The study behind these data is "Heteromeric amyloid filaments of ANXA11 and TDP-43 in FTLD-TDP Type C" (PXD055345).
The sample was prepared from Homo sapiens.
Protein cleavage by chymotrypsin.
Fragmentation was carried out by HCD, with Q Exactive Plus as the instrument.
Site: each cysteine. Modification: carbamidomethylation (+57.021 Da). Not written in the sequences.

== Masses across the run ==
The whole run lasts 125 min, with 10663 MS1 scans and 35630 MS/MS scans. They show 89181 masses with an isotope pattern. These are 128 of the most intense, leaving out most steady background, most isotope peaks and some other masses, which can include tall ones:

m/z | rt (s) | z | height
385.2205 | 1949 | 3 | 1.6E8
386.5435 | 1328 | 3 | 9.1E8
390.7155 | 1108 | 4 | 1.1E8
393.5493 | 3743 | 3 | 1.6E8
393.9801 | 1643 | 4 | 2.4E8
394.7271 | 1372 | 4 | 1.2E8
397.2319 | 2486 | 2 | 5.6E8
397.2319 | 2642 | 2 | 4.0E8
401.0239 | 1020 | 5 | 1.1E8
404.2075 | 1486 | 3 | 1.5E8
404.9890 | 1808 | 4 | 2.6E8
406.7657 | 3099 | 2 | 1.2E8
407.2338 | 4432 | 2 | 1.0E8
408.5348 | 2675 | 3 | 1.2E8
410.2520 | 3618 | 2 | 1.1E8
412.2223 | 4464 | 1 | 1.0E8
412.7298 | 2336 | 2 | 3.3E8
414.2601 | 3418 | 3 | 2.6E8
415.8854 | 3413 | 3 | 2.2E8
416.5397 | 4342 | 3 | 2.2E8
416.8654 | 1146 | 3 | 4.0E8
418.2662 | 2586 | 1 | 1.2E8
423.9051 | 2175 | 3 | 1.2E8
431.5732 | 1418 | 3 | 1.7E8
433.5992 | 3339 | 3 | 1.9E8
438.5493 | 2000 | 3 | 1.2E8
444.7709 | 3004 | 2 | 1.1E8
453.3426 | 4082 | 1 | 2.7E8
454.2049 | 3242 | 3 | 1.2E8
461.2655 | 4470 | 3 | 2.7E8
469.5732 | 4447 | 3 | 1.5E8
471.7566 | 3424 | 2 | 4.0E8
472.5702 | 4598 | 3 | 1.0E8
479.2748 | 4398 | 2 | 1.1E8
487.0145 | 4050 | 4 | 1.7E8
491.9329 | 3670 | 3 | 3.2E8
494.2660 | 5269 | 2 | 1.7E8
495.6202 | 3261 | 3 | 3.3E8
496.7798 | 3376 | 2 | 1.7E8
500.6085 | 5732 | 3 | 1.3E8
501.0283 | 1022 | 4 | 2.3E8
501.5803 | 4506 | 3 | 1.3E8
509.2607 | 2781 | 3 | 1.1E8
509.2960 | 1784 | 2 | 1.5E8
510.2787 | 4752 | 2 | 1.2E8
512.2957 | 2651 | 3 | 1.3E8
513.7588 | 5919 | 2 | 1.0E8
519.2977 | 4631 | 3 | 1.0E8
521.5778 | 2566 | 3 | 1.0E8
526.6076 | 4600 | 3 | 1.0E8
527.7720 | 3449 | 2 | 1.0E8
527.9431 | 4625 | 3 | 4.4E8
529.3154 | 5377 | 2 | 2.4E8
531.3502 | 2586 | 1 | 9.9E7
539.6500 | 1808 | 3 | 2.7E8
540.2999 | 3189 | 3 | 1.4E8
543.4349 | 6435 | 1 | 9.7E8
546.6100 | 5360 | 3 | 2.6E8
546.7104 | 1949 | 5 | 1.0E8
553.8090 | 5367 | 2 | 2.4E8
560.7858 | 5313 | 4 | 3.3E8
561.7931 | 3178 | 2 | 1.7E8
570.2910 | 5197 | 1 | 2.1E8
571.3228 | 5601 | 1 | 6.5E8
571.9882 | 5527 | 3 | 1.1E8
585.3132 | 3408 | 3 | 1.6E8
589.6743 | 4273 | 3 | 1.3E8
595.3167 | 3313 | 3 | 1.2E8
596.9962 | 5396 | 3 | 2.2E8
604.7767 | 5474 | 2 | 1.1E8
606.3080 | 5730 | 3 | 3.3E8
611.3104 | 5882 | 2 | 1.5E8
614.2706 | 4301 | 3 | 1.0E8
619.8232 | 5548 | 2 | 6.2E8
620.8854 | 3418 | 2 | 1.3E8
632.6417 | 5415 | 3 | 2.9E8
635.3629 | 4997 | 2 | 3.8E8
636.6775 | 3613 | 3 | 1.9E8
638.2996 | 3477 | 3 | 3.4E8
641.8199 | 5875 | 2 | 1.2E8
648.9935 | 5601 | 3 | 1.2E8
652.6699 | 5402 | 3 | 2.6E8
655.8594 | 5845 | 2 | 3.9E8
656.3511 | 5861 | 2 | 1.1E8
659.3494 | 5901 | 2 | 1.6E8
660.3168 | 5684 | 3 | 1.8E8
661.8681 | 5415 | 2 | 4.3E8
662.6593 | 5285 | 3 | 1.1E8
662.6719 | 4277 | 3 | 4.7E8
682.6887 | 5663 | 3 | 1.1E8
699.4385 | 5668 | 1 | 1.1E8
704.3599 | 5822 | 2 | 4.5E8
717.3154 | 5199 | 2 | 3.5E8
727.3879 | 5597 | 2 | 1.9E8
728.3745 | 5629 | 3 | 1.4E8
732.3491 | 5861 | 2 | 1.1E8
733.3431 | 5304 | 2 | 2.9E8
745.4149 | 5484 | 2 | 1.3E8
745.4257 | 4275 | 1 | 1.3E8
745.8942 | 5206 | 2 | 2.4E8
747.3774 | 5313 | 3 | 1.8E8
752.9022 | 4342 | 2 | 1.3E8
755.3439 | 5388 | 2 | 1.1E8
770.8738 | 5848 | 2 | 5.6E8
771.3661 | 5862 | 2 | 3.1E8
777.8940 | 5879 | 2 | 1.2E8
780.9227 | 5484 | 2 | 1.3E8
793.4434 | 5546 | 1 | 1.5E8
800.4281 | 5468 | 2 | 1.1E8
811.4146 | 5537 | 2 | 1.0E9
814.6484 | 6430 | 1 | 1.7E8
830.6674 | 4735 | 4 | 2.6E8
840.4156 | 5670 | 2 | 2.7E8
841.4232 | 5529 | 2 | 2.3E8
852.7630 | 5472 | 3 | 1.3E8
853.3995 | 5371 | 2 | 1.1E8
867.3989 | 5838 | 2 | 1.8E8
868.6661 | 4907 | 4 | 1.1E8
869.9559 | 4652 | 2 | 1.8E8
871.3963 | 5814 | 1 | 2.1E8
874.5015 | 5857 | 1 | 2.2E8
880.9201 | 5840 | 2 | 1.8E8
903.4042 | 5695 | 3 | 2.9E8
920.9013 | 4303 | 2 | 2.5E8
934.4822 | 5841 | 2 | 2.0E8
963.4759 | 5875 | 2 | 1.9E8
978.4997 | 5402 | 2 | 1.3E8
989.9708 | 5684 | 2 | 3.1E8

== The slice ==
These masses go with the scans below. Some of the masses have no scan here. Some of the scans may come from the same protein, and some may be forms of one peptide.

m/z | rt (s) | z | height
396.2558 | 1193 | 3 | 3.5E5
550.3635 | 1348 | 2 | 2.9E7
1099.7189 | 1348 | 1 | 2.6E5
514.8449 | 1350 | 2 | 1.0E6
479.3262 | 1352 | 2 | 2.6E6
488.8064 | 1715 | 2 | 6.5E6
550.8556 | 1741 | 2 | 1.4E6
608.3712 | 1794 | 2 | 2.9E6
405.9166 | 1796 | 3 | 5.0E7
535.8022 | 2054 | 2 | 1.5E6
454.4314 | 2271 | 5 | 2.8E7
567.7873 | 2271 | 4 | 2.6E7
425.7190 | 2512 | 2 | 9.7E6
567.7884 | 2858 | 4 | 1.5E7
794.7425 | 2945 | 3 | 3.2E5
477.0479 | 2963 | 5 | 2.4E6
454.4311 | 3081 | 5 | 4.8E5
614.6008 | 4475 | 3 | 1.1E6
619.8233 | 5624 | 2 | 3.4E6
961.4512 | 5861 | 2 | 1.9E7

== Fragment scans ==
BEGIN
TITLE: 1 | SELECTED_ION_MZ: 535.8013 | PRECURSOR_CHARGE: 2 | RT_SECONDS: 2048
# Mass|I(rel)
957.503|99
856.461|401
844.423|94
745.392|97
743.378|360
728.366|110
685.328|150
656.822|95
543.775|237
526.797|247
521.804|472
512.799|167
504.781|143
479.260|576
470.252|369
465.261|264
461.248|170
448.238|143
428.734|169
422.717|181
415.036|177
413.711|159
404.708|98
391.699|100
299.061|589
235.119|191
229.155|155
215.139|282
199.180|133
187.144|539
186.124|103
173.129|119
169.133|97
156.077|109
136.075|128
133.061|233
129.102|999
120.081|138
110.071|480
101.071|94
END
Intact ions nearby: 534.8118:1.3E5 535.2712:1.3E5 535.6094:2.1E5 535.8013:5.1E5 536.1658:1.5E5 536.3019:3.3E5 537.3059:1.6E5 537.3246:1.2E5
Possible peptides: no confident match

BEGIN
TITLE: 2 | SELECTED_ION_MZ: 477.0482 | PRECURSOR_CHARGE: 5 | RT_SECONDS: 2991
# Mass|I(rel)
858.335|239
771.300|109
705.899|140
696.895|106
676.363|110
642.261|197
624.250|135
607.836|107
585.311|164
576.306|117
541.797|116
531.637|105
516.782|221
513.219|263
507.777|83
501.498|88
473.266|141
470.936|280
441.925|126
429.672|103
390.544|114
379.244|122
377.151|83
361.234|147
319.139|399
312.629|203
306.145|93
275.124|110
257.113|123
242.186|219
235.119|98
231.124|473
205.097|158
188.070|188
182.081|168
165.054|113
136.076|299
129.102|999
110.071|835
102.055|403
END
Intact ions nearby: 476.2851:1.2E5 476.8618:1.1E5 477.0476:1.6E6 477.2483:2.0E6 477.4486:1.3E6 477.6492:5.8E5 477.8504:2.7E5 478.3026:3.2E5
Possible peptides:
* LKHPNIVRLHDSISEEGHHY [very strong, 99%]
From: Calcium/calmodulin-dependent protein kinase type II subunit alpha (CAMK2A, Q9UQM7)
Fragment matches: 102.06 (Imm-E); 110.07 (Imm-H); 136.08 (Imm-Y); 182.08 (y1); 235.12 (int(HP)); 242.19 (b2); 257.11 (y4²⁺); 275.12 (int(HH)); 312.63 (y5-H2O²⁺); 319.14 (y2); 361.23 (b3-H2O); 377.15 (y6-H2O²⁺); 379.24 (b3); 429.67 (y7²⁺); 441.93 (b11³⁺); 470.94 (b12³⁺); 513.22 (y4); 624.25 (y5-H2O); 642.26 (y5); 696.90 (b12-H2O²⁺); 705.90 (b12²⁺); 771.30 (y6); 858.34 (y7)

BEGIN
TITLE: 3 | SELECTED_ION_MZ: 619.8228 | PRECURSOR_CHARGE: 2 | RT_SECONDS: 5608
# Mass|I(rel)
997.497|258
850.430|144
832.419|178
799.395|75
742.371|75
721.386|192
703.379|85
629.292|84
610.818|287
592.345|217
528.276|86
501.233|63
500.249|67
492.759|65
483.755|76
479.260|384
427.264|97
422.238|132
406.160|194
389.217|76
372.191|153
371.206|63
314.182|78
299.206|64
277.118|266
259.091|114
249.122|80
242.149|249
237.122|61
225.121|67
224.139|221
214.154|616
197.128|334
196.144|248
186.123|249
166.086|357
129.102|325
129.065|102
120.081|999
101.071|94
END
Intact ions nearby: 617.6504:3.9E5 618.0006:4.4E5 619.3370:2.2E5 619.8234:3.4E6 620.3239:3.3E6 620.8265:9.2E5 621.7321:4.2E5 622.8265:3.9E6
Possible peptides:
* QLFEELGKGAF [very strong, 99%]
From: Calcium/calmodulin-dependent protein kinase type II subunit alpha (CAMK2A, Q9UQM7) (or a close relative)
Fragment matches: 101.07 (a1); 120.08 (Imm-F); 129.07 (int(GA)); 166.09 (y1); 186.12 (int(GK)); 214.15 (a2); 224.14 (b2-H2O); 225.12 (b2-NH3); 237.12 (y2); 242.15 (b2); 249.12 (int(FE-CO)); 259.09 (int(EE)); 277.12 (int(FE)); 299.21 (int(LGK)); 314.18 (int(GKGA)); 371.21 (b3-H2O); 372.19 (b3-NH3); 389.22 (b3); 406.16 (int(FEE)); 422.24 (y4); 479.26 (y5); 492.76 (b9-H2O²⁺); 500.25 (b4-H2O); 501.23 (b4-NH3); 528.28 (b10-H2O²⁺); 592.35 (y6); 610.82 (precursor-H2O²⁺); 629.29 (b5-H2O); 703.38 (y7-H2O); 721.39 (y7); 742.37 (b6-H2O); 799.40 (b7-H2O); 832.42 (y8-H2O); 850.43 (y8); 997.50 (y9)

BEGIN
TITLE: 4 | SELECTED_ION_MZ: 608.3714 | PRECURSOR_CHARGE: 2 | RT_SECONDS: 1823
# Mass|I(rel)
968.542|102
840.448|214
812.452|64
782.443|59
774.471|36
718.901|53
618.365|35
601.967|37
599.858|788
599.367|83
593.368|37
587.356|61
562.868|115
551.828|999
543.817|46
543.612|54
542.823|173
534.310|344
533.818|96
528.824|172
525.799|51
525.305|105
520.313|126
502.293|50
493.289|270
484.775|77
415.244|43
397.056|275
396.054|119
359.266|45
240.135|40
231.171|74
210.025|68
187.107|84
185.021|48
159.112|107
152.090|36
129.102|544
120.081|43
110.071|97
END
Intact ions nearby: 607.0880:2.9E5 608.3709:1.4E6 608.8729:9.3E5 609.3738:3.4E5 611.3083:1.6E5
Possible peptides:
* SVVRRCVKVL [very strong, 99%]
From: Calcium/calmodulin-dependent protein kinase type II subunit alpha (CAMK2A, Q9UQM7)
Fragment matches: 159.11 (a2); 187.11 (b2); 231.17 (y2); 359.27 (y3); 484.78 (b8-NH3²⁺); 493.29 (b8²⁺); 533.82 (b9-H2O²⁺); 534.31 (b9-NH3²⁺); 542.82 (b9²⁺); 599.37 (precursor-H2O²⁺); 599.86 (precursor-NH3²⁺); 618.37 (y5); 774.47 (y6); 840.45 (b7-NH3); 968.54 (b8-NH3)

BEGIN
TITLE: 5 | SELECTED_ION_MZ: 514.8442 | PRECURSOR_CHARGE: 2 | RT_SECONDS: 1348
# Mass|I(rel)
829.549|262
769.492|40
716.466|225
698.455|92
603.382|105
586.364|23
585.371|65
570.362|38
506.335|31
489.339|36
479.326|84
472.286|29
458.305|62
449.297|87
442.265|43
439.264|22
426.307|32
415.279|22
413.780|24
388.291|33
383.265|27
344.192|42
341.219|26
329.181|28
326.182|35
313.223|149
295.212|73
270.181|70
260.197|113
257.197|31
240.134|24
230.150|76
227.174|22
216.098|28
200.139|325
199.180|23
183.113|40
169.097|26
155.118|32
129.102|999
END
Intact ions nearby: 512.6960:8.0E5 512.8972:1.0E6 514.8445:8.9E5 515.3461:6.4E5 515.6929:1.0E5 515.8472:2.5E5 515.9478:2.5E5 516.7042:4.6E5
Possible peptides:
* AKIINTKKL [very strong, 99%]
From: Calcium/calmodulin-dependent protein kinase type II subunit alpha (CAMK2A, Q9UQM7) (or a close relative)
Fragment matches: 183.11 (b2-NH3); 199.18 (int(II-CO)); 200.14 (b2); 216.10 (int(NT)); 227.17 (int(II)); 230.15 (int(TK)); 257.20 (int(KK)); 260.20 (y2); 295.21 (b3-H2O); 313.22 (b3); 326.18 (int(NTK-H2O)); 329.18 (int(INT)); 341.22 (int(IIN)); 344.19 (int(NTK)); 388.29 (y3); 415.28 (y7²⁺); 426.31 (b4); 442.27 (int(IINT)); 449.30 (b8²⁺); 472.29 (int(NTKK)); 479.33 (y8²⁺); 489.34 (y4); 506.34 (precursor-NH3²⁺); 585.37 (y5-H2O); 603.38 (y5); 698.46 (y6-H2O); 716.47 (y6); 769.49 (b7); 829.55 (y7)

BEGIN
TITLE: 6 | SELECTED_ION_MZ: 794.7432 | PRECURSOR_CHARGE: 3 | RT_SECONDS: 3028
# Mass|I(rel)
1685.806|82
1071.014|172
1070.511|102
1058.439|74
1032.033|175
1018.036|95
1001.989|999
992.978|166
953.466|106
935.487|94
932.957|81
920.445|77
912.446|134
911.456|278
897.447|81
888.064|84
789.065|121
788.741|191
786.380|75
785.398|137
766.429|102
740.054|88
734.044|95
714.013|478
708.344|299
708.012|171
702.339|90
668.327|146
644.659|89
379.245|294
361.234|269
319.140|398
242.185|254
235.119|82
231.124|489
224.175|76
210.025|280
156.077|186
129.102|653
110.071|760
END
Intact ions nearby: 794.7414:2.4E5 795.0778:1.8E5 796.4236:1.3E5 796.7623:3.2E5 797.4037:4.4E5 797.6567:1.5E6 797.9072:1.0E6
Possible peptides:
* LKHPNIVRLHDSISEEGHHY selected as M+1 [strong, 90%]
From: Calcium/calmodulin-dependent protein kinase type II subunit alpha (CAMK2A, Q9UQM7)
Fragment matches: 110.07 (Imm-H); 224.18 (b2-H2O); 235.12 (int(HP)); 242.19 (b2); 319.14 (y2); 361.23 (b3-H2O); 379.25 (b3); 668.33 (y17³⁺); 714.01 (y18³⁺); 788.74 (precursor-NH3³⁺); 953.47 (y16²⁺); 992.98 (y17-H2O²⁺); 1001.99 (y17²⁺); 1032.03 (b18²⁺); 1058.44 (y9); 1070.51 (y18²⁺); 1071.01 (y18²⁺ M+1)

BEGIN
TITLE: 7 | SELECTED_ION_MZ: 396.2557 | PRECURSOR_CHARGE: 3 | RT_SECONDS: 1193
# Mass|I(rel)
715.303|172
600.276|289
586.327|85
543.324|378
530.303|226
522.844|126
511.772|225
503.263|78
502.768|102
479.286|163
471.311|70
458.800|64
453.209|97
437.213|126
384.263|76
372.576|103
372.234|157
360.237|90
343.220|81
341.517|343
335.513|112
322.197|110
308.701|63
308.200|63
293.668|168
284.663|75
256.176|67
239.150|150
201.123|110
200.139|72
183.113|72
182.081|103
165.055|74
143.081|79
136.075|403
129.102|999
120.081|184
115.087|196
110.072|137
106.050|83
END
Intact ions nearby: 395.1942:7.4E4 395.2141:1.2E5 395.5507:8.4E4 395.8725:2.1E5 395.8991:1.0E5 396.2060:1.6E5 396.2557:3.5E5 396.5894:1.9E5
Possible peptides:
* AAKIINTKKLS [moderate, 70%]
From: Calcium/calmodulin-dependent protein kinase type II subunit alpha (CAMK2A, Q9UQM7) (or a close relative), if the peptide is right
Fragment matches: 106.05 (y1); 115.09 (a2); 143.08 (b2); 201.12 (y2-H2O); 372.58 (y10³⁺); 384.26 (b4); 458.80 (y8²⁺); 522.84 (y9²⁺)

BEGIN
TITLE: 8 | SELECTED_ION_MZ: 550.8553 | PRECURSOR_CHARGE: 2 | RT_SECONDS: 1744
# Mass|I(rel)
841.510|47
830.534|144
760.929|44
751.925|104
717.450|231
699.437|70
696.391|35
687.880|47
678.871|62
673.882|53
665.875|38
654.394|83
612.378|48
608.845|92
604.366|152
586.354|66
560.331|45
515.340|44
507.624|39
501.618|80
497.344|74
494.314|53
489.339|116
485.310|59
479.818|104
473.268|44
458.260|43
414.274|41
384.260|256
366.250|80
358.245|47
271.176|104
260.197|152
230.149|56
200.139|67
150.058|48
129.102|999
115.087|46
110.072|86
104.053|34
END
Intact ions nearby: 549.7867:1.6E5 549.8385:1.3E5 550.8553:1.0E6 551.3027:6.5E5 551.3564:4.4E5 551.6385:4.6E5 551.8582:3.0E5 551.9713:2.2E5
Relative to scan 5, the neutral mass is about 72.02 Da heavier. The peaks in common include scan 5's y2 and y4. Moved by the same mass, divided by the ion's charge: scan 5's b7 to 841.51 (b8 here), b8²⁺ to 485.31 (b9²⁺ here), y8²⁺ to 515.34 (y9²⁺ here).
Possible peptides:
* AAKIIN[+0.9840]TKKL [very strong, 99%]
From: Calcium/calmodulin-dependent protein kinase type II subunit alpha (CAMK2A, Q9UQM7) (or a close relative)
Fragment matches: 115.09 (a2); 200.14 (int(AK)); 230.15 (int(TK)); 260.20 (y2); 271.18 (b3); 358.25 (int(TKK)); 366.25 (b4-H2O); 384.26 (b4); 458.26 (int(IN[+0.9840]TK)); 473.27 (int(N[+0.9840]TKK)); 479.82 (y8²⁺); 485.31 (b9²⁺); 489.34 (y4); 497.34 (b5); 515.34 (y9²⁺); 586.35 (y5-H2O); 604.37 (y5); 696.39 (b7-NH3); 699.44 (y6-H2O); 717.45 (y6); 830.53 (y7); 841.51 (b8)

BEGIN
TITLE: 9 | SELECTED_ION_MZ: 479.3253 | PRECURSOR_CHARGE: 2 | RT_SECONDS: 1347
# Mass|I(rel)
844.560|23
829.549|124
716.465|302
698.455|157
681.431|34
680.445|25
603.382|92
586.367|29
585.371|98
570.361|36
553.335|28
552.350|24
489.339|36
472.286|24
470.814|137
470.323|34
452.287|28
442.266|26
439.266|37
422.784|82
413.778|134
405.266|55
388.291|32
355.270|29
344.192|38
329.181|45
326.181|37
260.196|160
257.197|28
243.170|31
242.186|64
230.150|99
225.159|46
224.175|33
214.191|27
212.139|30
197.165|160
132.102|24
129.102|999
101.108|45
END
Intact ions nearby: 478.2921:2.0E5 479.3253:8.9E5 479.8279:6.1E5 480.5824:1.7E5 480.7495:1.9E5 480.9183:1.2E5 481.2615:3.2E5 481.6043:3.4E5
Compared with scan 5, this peptide measures about 71.04 Da lighter. Shared peaks include that scan's y2, y3, y4, y5, y6 and y7. Moved by the same mass, divided by the ion's charge: that scan's b3 to 242.19 (b2 here), b4 to 355.27 (b3 here), b7 to 698.46 (b6 here), b8²⁺ to 413.78 (b7²⁺ here).
Possible peptides:
* KIINTKKL [very strong, 99%]
From: Calcium/calmodulin-dependent protein kinase type II subunit alpha (CAMK2A, Q9UQM7) (or a close relative)
Fragment matches: 101.11 (a1); 132.10 (y1); 212.14 (int(TK-H2O)); 214.19 (a2); 224.18 (b2-H2O); 225.16 (b2-NH3); 230.15 (int(TK)); 242.19 (b2); 243.17 (y2-NH3); 257.20 (int(KK)); 260.20 (y2); 326.18 (int(NTK-H2O)); 329.18 (int(INT)); 344.19 (int(NTK)); 355.27 (b3); 388.29 (y3); 405.27 (b7-NH3²⁺); 413.78 (b7²⁺); 442.27 (int(IINT)); 452.29 (b4-NH3); 470.32 (precursor-H2O²⁺); 470.81 (precursor-NH3²⁺); 472.29 (int(NTKK)); 489.34 (y4); 552.35 (b5-H2O); 553.34 (b5-NH3); 570.36 (b5); 585.37 (y5-H2O); 603.38 (y5); 680.45 (b6-H2O); 681.43 (b6-NH3); 698.46 (b6); 716.47 (y6); 829.55 (y7)

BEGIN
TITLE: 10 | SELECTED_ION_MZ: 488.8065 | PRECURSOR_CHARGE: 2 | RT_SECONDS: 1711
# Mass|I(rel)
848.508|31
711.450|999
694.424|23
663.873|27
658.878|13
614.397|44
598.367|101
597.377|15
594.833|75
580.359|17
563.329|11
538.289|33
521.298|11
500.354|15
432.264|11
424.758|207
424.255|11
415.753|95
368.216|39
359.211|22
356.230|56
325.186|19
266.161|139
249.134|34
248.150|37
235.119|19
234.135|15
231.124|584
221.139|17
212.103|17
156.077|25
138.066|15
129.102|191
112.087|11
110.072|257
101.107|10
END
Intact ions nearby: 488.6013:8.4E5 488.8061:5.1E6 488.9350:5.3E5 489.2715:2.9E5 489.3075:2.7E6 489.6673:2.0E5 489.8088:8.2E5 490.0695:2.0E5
Possible peptides:
* KHPNIVRL [very strong, 99%]
From: Calcium/calmodulin-dependent protein kinase type II subunit alpha (CAMK2A, Q9UQM7) (or a close relative)
Fragment matches: 101.11 (a1); 110.07 (Imm-H); 112.09 (Imm-R-NH3); 212.10 (int(PN)); 235.12 (int(HP)); 248.15 (b2-H2O); 249.13 (b2-NH3); 266.16 (b2); 325.19 (int(PNI)); 356.23 (y6²⁺); 424.26 (int(PNIV)); 424.76 (y7²⁺); 500.35 (y4); 580.36 (int(PNIVR)); 597.38 (y5-NH3); 614.40 (y5); 694.42 (y6-NH3); 711.45 (y6); 848.51 (y7)

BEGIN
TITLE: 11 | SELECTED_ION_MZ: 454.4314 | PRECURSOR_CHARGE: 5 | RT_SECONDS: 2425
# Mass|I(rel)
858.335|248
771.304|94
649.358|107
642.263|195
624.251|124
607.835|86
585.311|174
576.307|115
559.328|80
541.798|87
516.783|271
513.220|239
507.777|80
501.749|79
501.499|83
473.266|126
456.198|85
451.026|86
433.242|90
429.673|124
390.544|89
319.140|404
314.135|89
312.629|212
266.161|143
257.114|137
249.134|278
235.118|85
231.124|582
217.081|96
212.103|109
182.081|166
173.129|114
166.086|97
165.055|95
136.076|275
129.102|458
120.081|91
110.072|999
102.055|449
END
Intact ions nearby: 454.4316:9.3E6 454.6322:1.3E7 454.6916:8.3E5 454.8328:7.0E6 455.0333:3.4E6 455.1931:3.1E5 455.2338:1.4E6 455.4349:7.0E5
Compared with scan 2, the neutral mass is about 113.08 Da lighter. Recurring here: that scan's y1, y2, y4, y4²⁺, y5, y6, y7 and y7²⁺. Moved by the same mass, divided by the ion's charge: that scan's b3 to 266.16 (b2 here), b12²⁺ to 649.36 (b11²⁺ here), b12³⁺ to 433.24 (b11³⁺ here).
Possible peptides:
* KHPNIVRLHDSISEEGHHY [very strong, 99%]
From: Calcium/calmodulin-dependent protein kinase type II subunit alpha (CAMK2A, Q9UQM7)
Fragment matches: 102.06 (Imm-E); 110.07 (Imm-H); 136.08 (Imm-Y); 182.08 (y1); 212.10 (int(PN)); 217.08 (int(SE)); 235.12 (int(HP)); 249.13 (b2-NH3); 257.11 (y4²⁺); 266.16 (b2); 312.63 (y5-H2O²⁺); 319.14 (y2); 429.67 (y7²⁺); 433.24 (b11³⁺); 451.03 (precursor-NH3⁵⁺); 456.20 (y3); 513.22 (y4); 624.25 (y5-H2O); 642.26 (y5); 649.36 (b11²⁺); 771.30 (y6); 858.34 (y7)

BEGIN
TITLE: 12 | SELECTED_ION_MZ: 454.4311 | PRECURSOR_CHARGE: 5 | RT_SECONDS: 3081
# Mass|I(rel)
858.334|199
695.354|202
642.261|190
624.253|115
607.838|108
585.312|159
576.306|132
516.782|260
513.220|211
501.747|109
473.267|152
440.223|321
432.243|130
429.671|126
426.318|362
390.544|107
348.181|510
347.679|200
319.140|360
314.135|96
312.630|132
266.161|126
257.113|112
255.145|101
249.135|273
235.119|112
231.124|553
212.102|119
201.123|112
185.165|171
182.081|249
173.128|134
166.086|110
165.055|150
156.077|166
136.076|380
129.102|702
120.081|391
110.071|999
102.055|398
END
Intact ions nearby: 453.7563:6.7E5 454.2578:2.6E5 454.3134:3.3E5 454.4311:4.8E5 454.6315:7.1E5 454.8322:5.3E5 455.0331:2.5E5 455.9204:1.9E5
The same precursor as scan 11, but 11 min later. Recurring here: scan 11's b2, y1, y2, y4, y4²⁺, y5, y7 and y7²⁺.
Possible peptides:
* KHPNIVRLHDSISEEGHHY [strong, 90%]
From: Calcium/calmodulin-dependent protein kinase type II subunit alpha (CAMK2A, Q9UQM7)
Fragment matches: 102.06 (Imm-E); 110.07 (Imm-H); 136.08 (Imm-Y); 182.08 (y1); 249.14 (b2-NH3); 257.11 (y4²⁺); 266.16 (b2); 312.63 (y5-H2O²⁺); 319.14 (y2); 429.67 (y7²⁺); 513.22 (y4); 624.25 (y5-H2O); 642.26 (y5); 858.33 (y7)

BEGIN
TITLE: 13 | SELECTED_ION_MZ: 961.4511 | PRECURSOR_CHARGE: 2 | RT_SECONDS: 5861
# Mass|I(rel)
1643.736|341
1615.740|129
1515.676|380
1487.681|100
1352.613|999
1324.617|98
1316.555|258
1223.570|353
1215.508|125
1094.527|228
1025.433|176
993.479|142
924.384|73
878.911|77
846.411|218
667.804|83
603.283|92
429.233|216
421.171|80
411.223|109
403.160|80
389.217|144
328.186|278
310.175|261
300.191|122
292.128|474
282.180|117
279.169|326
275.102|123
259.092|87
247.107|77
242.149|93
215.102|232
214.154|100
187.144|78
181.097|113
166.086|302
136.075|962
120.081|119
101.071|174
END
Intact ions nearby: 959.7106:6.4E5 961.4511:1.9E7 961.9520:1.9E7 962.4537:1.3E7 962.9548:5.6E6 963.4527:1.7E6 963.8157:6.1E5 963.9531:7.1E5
Possible peptides:
* [+42.0106]-ATITCTRFTEEYQLF [very strong, 99%]
From: Calcium/calmodulin-dependent protein kinase type II subunit alpha (CAMK2A, Q9UQM7)
Fragment matches: 101.07 (Imm-Q); 120.08 (Imm-F); 136.08 (Imm-Y); 166.09 (y1); 214.15 (int(QL-CO)); 215.10 (b2); 242.15 (int(QL)); 259.09 (int(EE)); 279.17 (y2); 292.13 (int(YQ)); 300.19 (a3); 310.18 (b3-H2O); 328.19 (b3); 389.22 (y3-H2O); 403.16 (int(EYQ-H2O)); 411.22 (b4-H2O); 421.17 (int(EYQ)); 429.23 (b4); 603.28 (b10-H2O²⁺); 667.80 (b11-H2O²⁺); 846.41 (b7); 878.91 (b14²⁺); 993.48 (b8); 1094.53 (b9); 1223.57 (b10); 1324.62 (a11); 1352.61 (b11); 1487.68 (a12); 1515.68 (b12); 1615.74 (a13); 1643.74 (b13)

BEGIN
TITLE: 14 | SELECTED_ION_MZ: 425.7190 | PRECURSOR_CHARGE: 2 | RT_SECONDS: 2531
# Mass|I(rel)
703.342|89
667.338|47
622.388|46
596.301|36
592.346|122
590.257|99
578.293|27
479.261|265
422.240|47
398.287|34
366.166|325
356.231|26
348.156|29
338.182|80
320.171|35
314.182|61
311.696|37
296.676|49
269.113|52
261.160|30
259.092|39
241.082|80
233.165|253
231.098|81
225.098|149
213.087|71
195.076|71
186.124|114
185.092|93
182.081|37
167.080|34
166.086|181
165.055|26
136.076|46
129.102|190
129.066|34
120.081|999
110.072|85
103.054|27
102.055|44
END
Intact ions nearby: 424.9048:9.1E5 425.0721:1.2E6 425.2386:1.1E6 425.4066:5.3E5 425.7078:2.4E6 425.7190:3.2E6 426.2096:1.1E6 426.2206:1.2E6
Relative to scan 3, this peptide measures about 388.21 Da lighter. Recurring here: that scan's y1, y4, y5 and y6.
Possible peptides:
* EELGKGAF [very strong, 99%]
From: Calcium/calmodulin-dependent protein kinase type II subunit alpha (CAMK2A, Q9UQM7) (or a close relative)
Fragment matches: 102.06 (a1); 120.08 (Imm-F); 129.07 (int(GA)); 166.09 (y1); 186.12 (int(GK)); 231.10 (a2); 241.08 (b2-H2O); 259.09 (b2); 296.68 (y6²⁺); 314.18 (int(GKGA)); 356.23 (int(LGKG)); 422.24 (y4); 479.26 (y5); 592.35 (y6); 596.30 (b6-H2O); 667.34 (b7-H2O)

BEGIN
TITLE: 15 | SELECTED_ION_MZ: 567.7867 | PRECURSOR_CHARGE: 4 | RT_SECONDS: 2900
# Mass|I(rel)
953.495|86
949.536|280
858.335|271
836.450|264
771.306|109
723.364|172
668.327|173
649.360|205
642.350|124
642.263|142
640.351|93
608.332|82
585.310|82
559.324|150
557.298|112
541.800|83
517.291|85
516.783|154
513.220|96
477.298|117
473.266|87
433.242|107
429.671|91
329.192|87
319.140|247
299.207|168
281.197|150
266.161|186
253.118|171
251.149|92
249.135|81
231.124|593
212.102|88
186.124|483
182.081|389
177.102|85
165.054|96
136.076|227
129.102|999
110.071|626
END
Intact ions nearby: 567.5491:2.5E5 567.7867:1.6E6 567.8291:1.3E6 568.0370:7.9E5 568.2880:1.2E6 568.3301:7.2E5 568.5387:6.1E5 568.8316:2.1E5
Same neutral mass as scan 12, at another charge, but 3 min earlier. Recurring here: that scan's b2, y1, y2, y4, y5, y7 and y7²⁺.
Possible peptides:
* KHPNIVRLHDSISEEGHHY [strong, 90%]
From: Calcium/calmodulin-dependent protein kinase type II subunit alpha (CAMK2A, Q9UQM7)
Fragment matches: 110.07 (Imm-H); 136.08 (Imm-Y); 182.08 (y1); 249.14 (b2-NH3); 266.16 (b2); 319.14 (y2); 429.67 (y7²⁺); 433.24 (b11³⁺); 513.22 (y4); 640.35 (b11-H2O²⁺); 642.26 (y5); 649.36 (b11²⁺); 668.33 (y17³⁺); 771.31 (y6); 858.34 (y7)
Probably co-isolated: GKLLDKVQAY [z=2] - 186.12 (b2); 253.12 (y2); 299.21 (b3); 723.36 (y6); 836.45 (y7); 949.54 (y8)

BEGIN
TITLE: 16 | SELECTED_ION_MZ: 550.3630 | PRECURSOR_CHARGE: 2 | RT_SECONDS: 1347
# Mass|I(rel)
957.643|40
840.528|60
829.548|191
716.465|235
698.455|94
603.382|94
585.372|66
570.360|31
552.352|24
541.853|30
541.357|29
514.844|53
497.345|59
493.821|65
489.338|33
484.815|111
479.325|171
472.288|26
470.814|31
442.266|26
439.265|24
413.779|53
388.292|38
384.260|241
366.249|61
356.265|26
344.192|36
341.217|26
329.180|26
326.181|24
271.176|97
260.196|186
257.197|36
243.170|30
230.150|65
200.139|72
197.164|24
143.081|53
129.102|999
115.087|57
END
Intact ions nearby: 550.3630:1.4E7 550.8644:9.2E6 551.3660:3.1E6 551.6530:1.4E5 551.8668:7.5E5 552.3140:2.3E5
Against scan 8, the neutral mass is about 0.98 Da lighter. Shared peaks include that scan's b3, b4, b5, y2 and y4. Shifted by that mass, divided by the ion's charge: that scan's b8 to 840.53, b9²⁺ to 484.82, y5 to 603.38, y6 to 716.47, y7 to 829.55.
Possible peptides:
* AAKIINTKKL [very strong, 99%]
From: Calcium/calmodulin-dependent protein kinase type II subunit alpha (CAMK2A, Q9UQM7) (or a close relative)
Fragment matches: 115.09 (a2); 143.08 (b2); 200.14 (int(AK)); 230.15 (int(TK)); 243.17 (y2-NH3); 257.20 (int(KK)); 260.20 (y2); 271.18 (b3); 326.18 (int(NTK-H2O)); 329.18 (int(INT)); 341.22 (int(IIN)); 344.19 (int(NTK)); 356.27 (a4); 366.25 (b4-H2O); 384.26 (b4); 388.29 (y3); 442.27 (int(IINT)); 470.81 (y8-NH3²⁺); 472.29 (int(NTKK)); 479.33 (y8²⁺); 484.82 (b9²⁺); 489.34 (y4); 497.35 (b5); 514.84 (y9²⁺); 541.36 (precursor-H2O²⁺); 541.85 (precursor-NH3²⁺); 585.37 (y5-H2O); 603.38 (y5); 698.46 (y6-H2O); 716.47 (y6); 829.55 (y7); 840.53 (b8); 957.64 (y8)

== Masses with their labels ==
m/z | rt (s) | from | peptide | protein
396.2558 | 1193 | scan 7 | AAKIINTKKLS (uncertain) | CAMK2A (or a close relative), if the peptide is right
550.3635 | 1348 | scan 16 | AAKIINTKKL | CAMK2A (or a close relative)
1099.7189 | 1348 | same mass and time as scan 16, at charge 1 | AAKIINTKKL | CAMK2A (or a close relative)
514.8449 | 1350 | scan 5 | AKIINTKKL | CAMK2A (or a close relative)
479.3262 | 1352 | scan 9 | KIINTKKL | CAMK2A (or a close relative)
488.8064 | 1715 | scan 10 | KHPNIVRL | CAMK2A (or a close relative)
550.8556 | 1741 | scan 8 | AAKIIN[+0.9840]TKKL | CAMK2A (or a close relative)
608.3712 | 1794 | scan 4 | SVVRRCVKVL | CAMK2A
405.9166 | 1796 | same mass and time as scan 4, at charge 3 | SVVRRCVKVL | CAMK2A
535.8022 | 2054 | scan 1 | unknown | -
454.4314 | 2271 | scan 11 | KHPNIVRLHDSISEEGHHY | CAMK2A
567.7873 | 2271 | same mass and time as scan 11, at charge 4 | KHPNIVRLHDSISEEGHHY | CAMK2A
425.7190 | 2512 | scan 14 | EELGKGAF | CAMK2A (or a close relative)
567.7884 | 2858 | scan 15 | KHPNIVRLHDSISEEGHHY | CAMK2A
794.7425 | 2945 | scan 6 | LKHPNIVRLHDSISEEGHHY selected as M+1 | CAMK2A
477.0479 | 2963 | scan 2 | LKHPNIVRLHDSISEEGHHY | CAMK2A
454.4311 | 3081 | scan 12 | KHPNIVRLHDSISEEGHHY | CAMK2A
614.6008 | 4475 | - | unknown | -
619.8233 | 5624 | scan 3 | QLFEELGKGAF | CAMK2A (or a close relative)
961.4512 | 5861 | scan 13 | [+42.0106]-ATITCTRFTEEYQLF | CAMK2A

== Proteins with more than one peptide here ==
- Scans 2, 3, 4, 5, 6, 8, 9, 10, 11, 12, 13, 14, 15 and 16: 10 peptides of Calcium/calmodulin-dependent protein kinase type II subunit alpha (CAMK2A, Q9UQM7). These scans cover residues 2-34, 40-49 and 67-86 of its 478 residues. 6 of the peptides could also come from a close relative. Scan 7 may belong here too.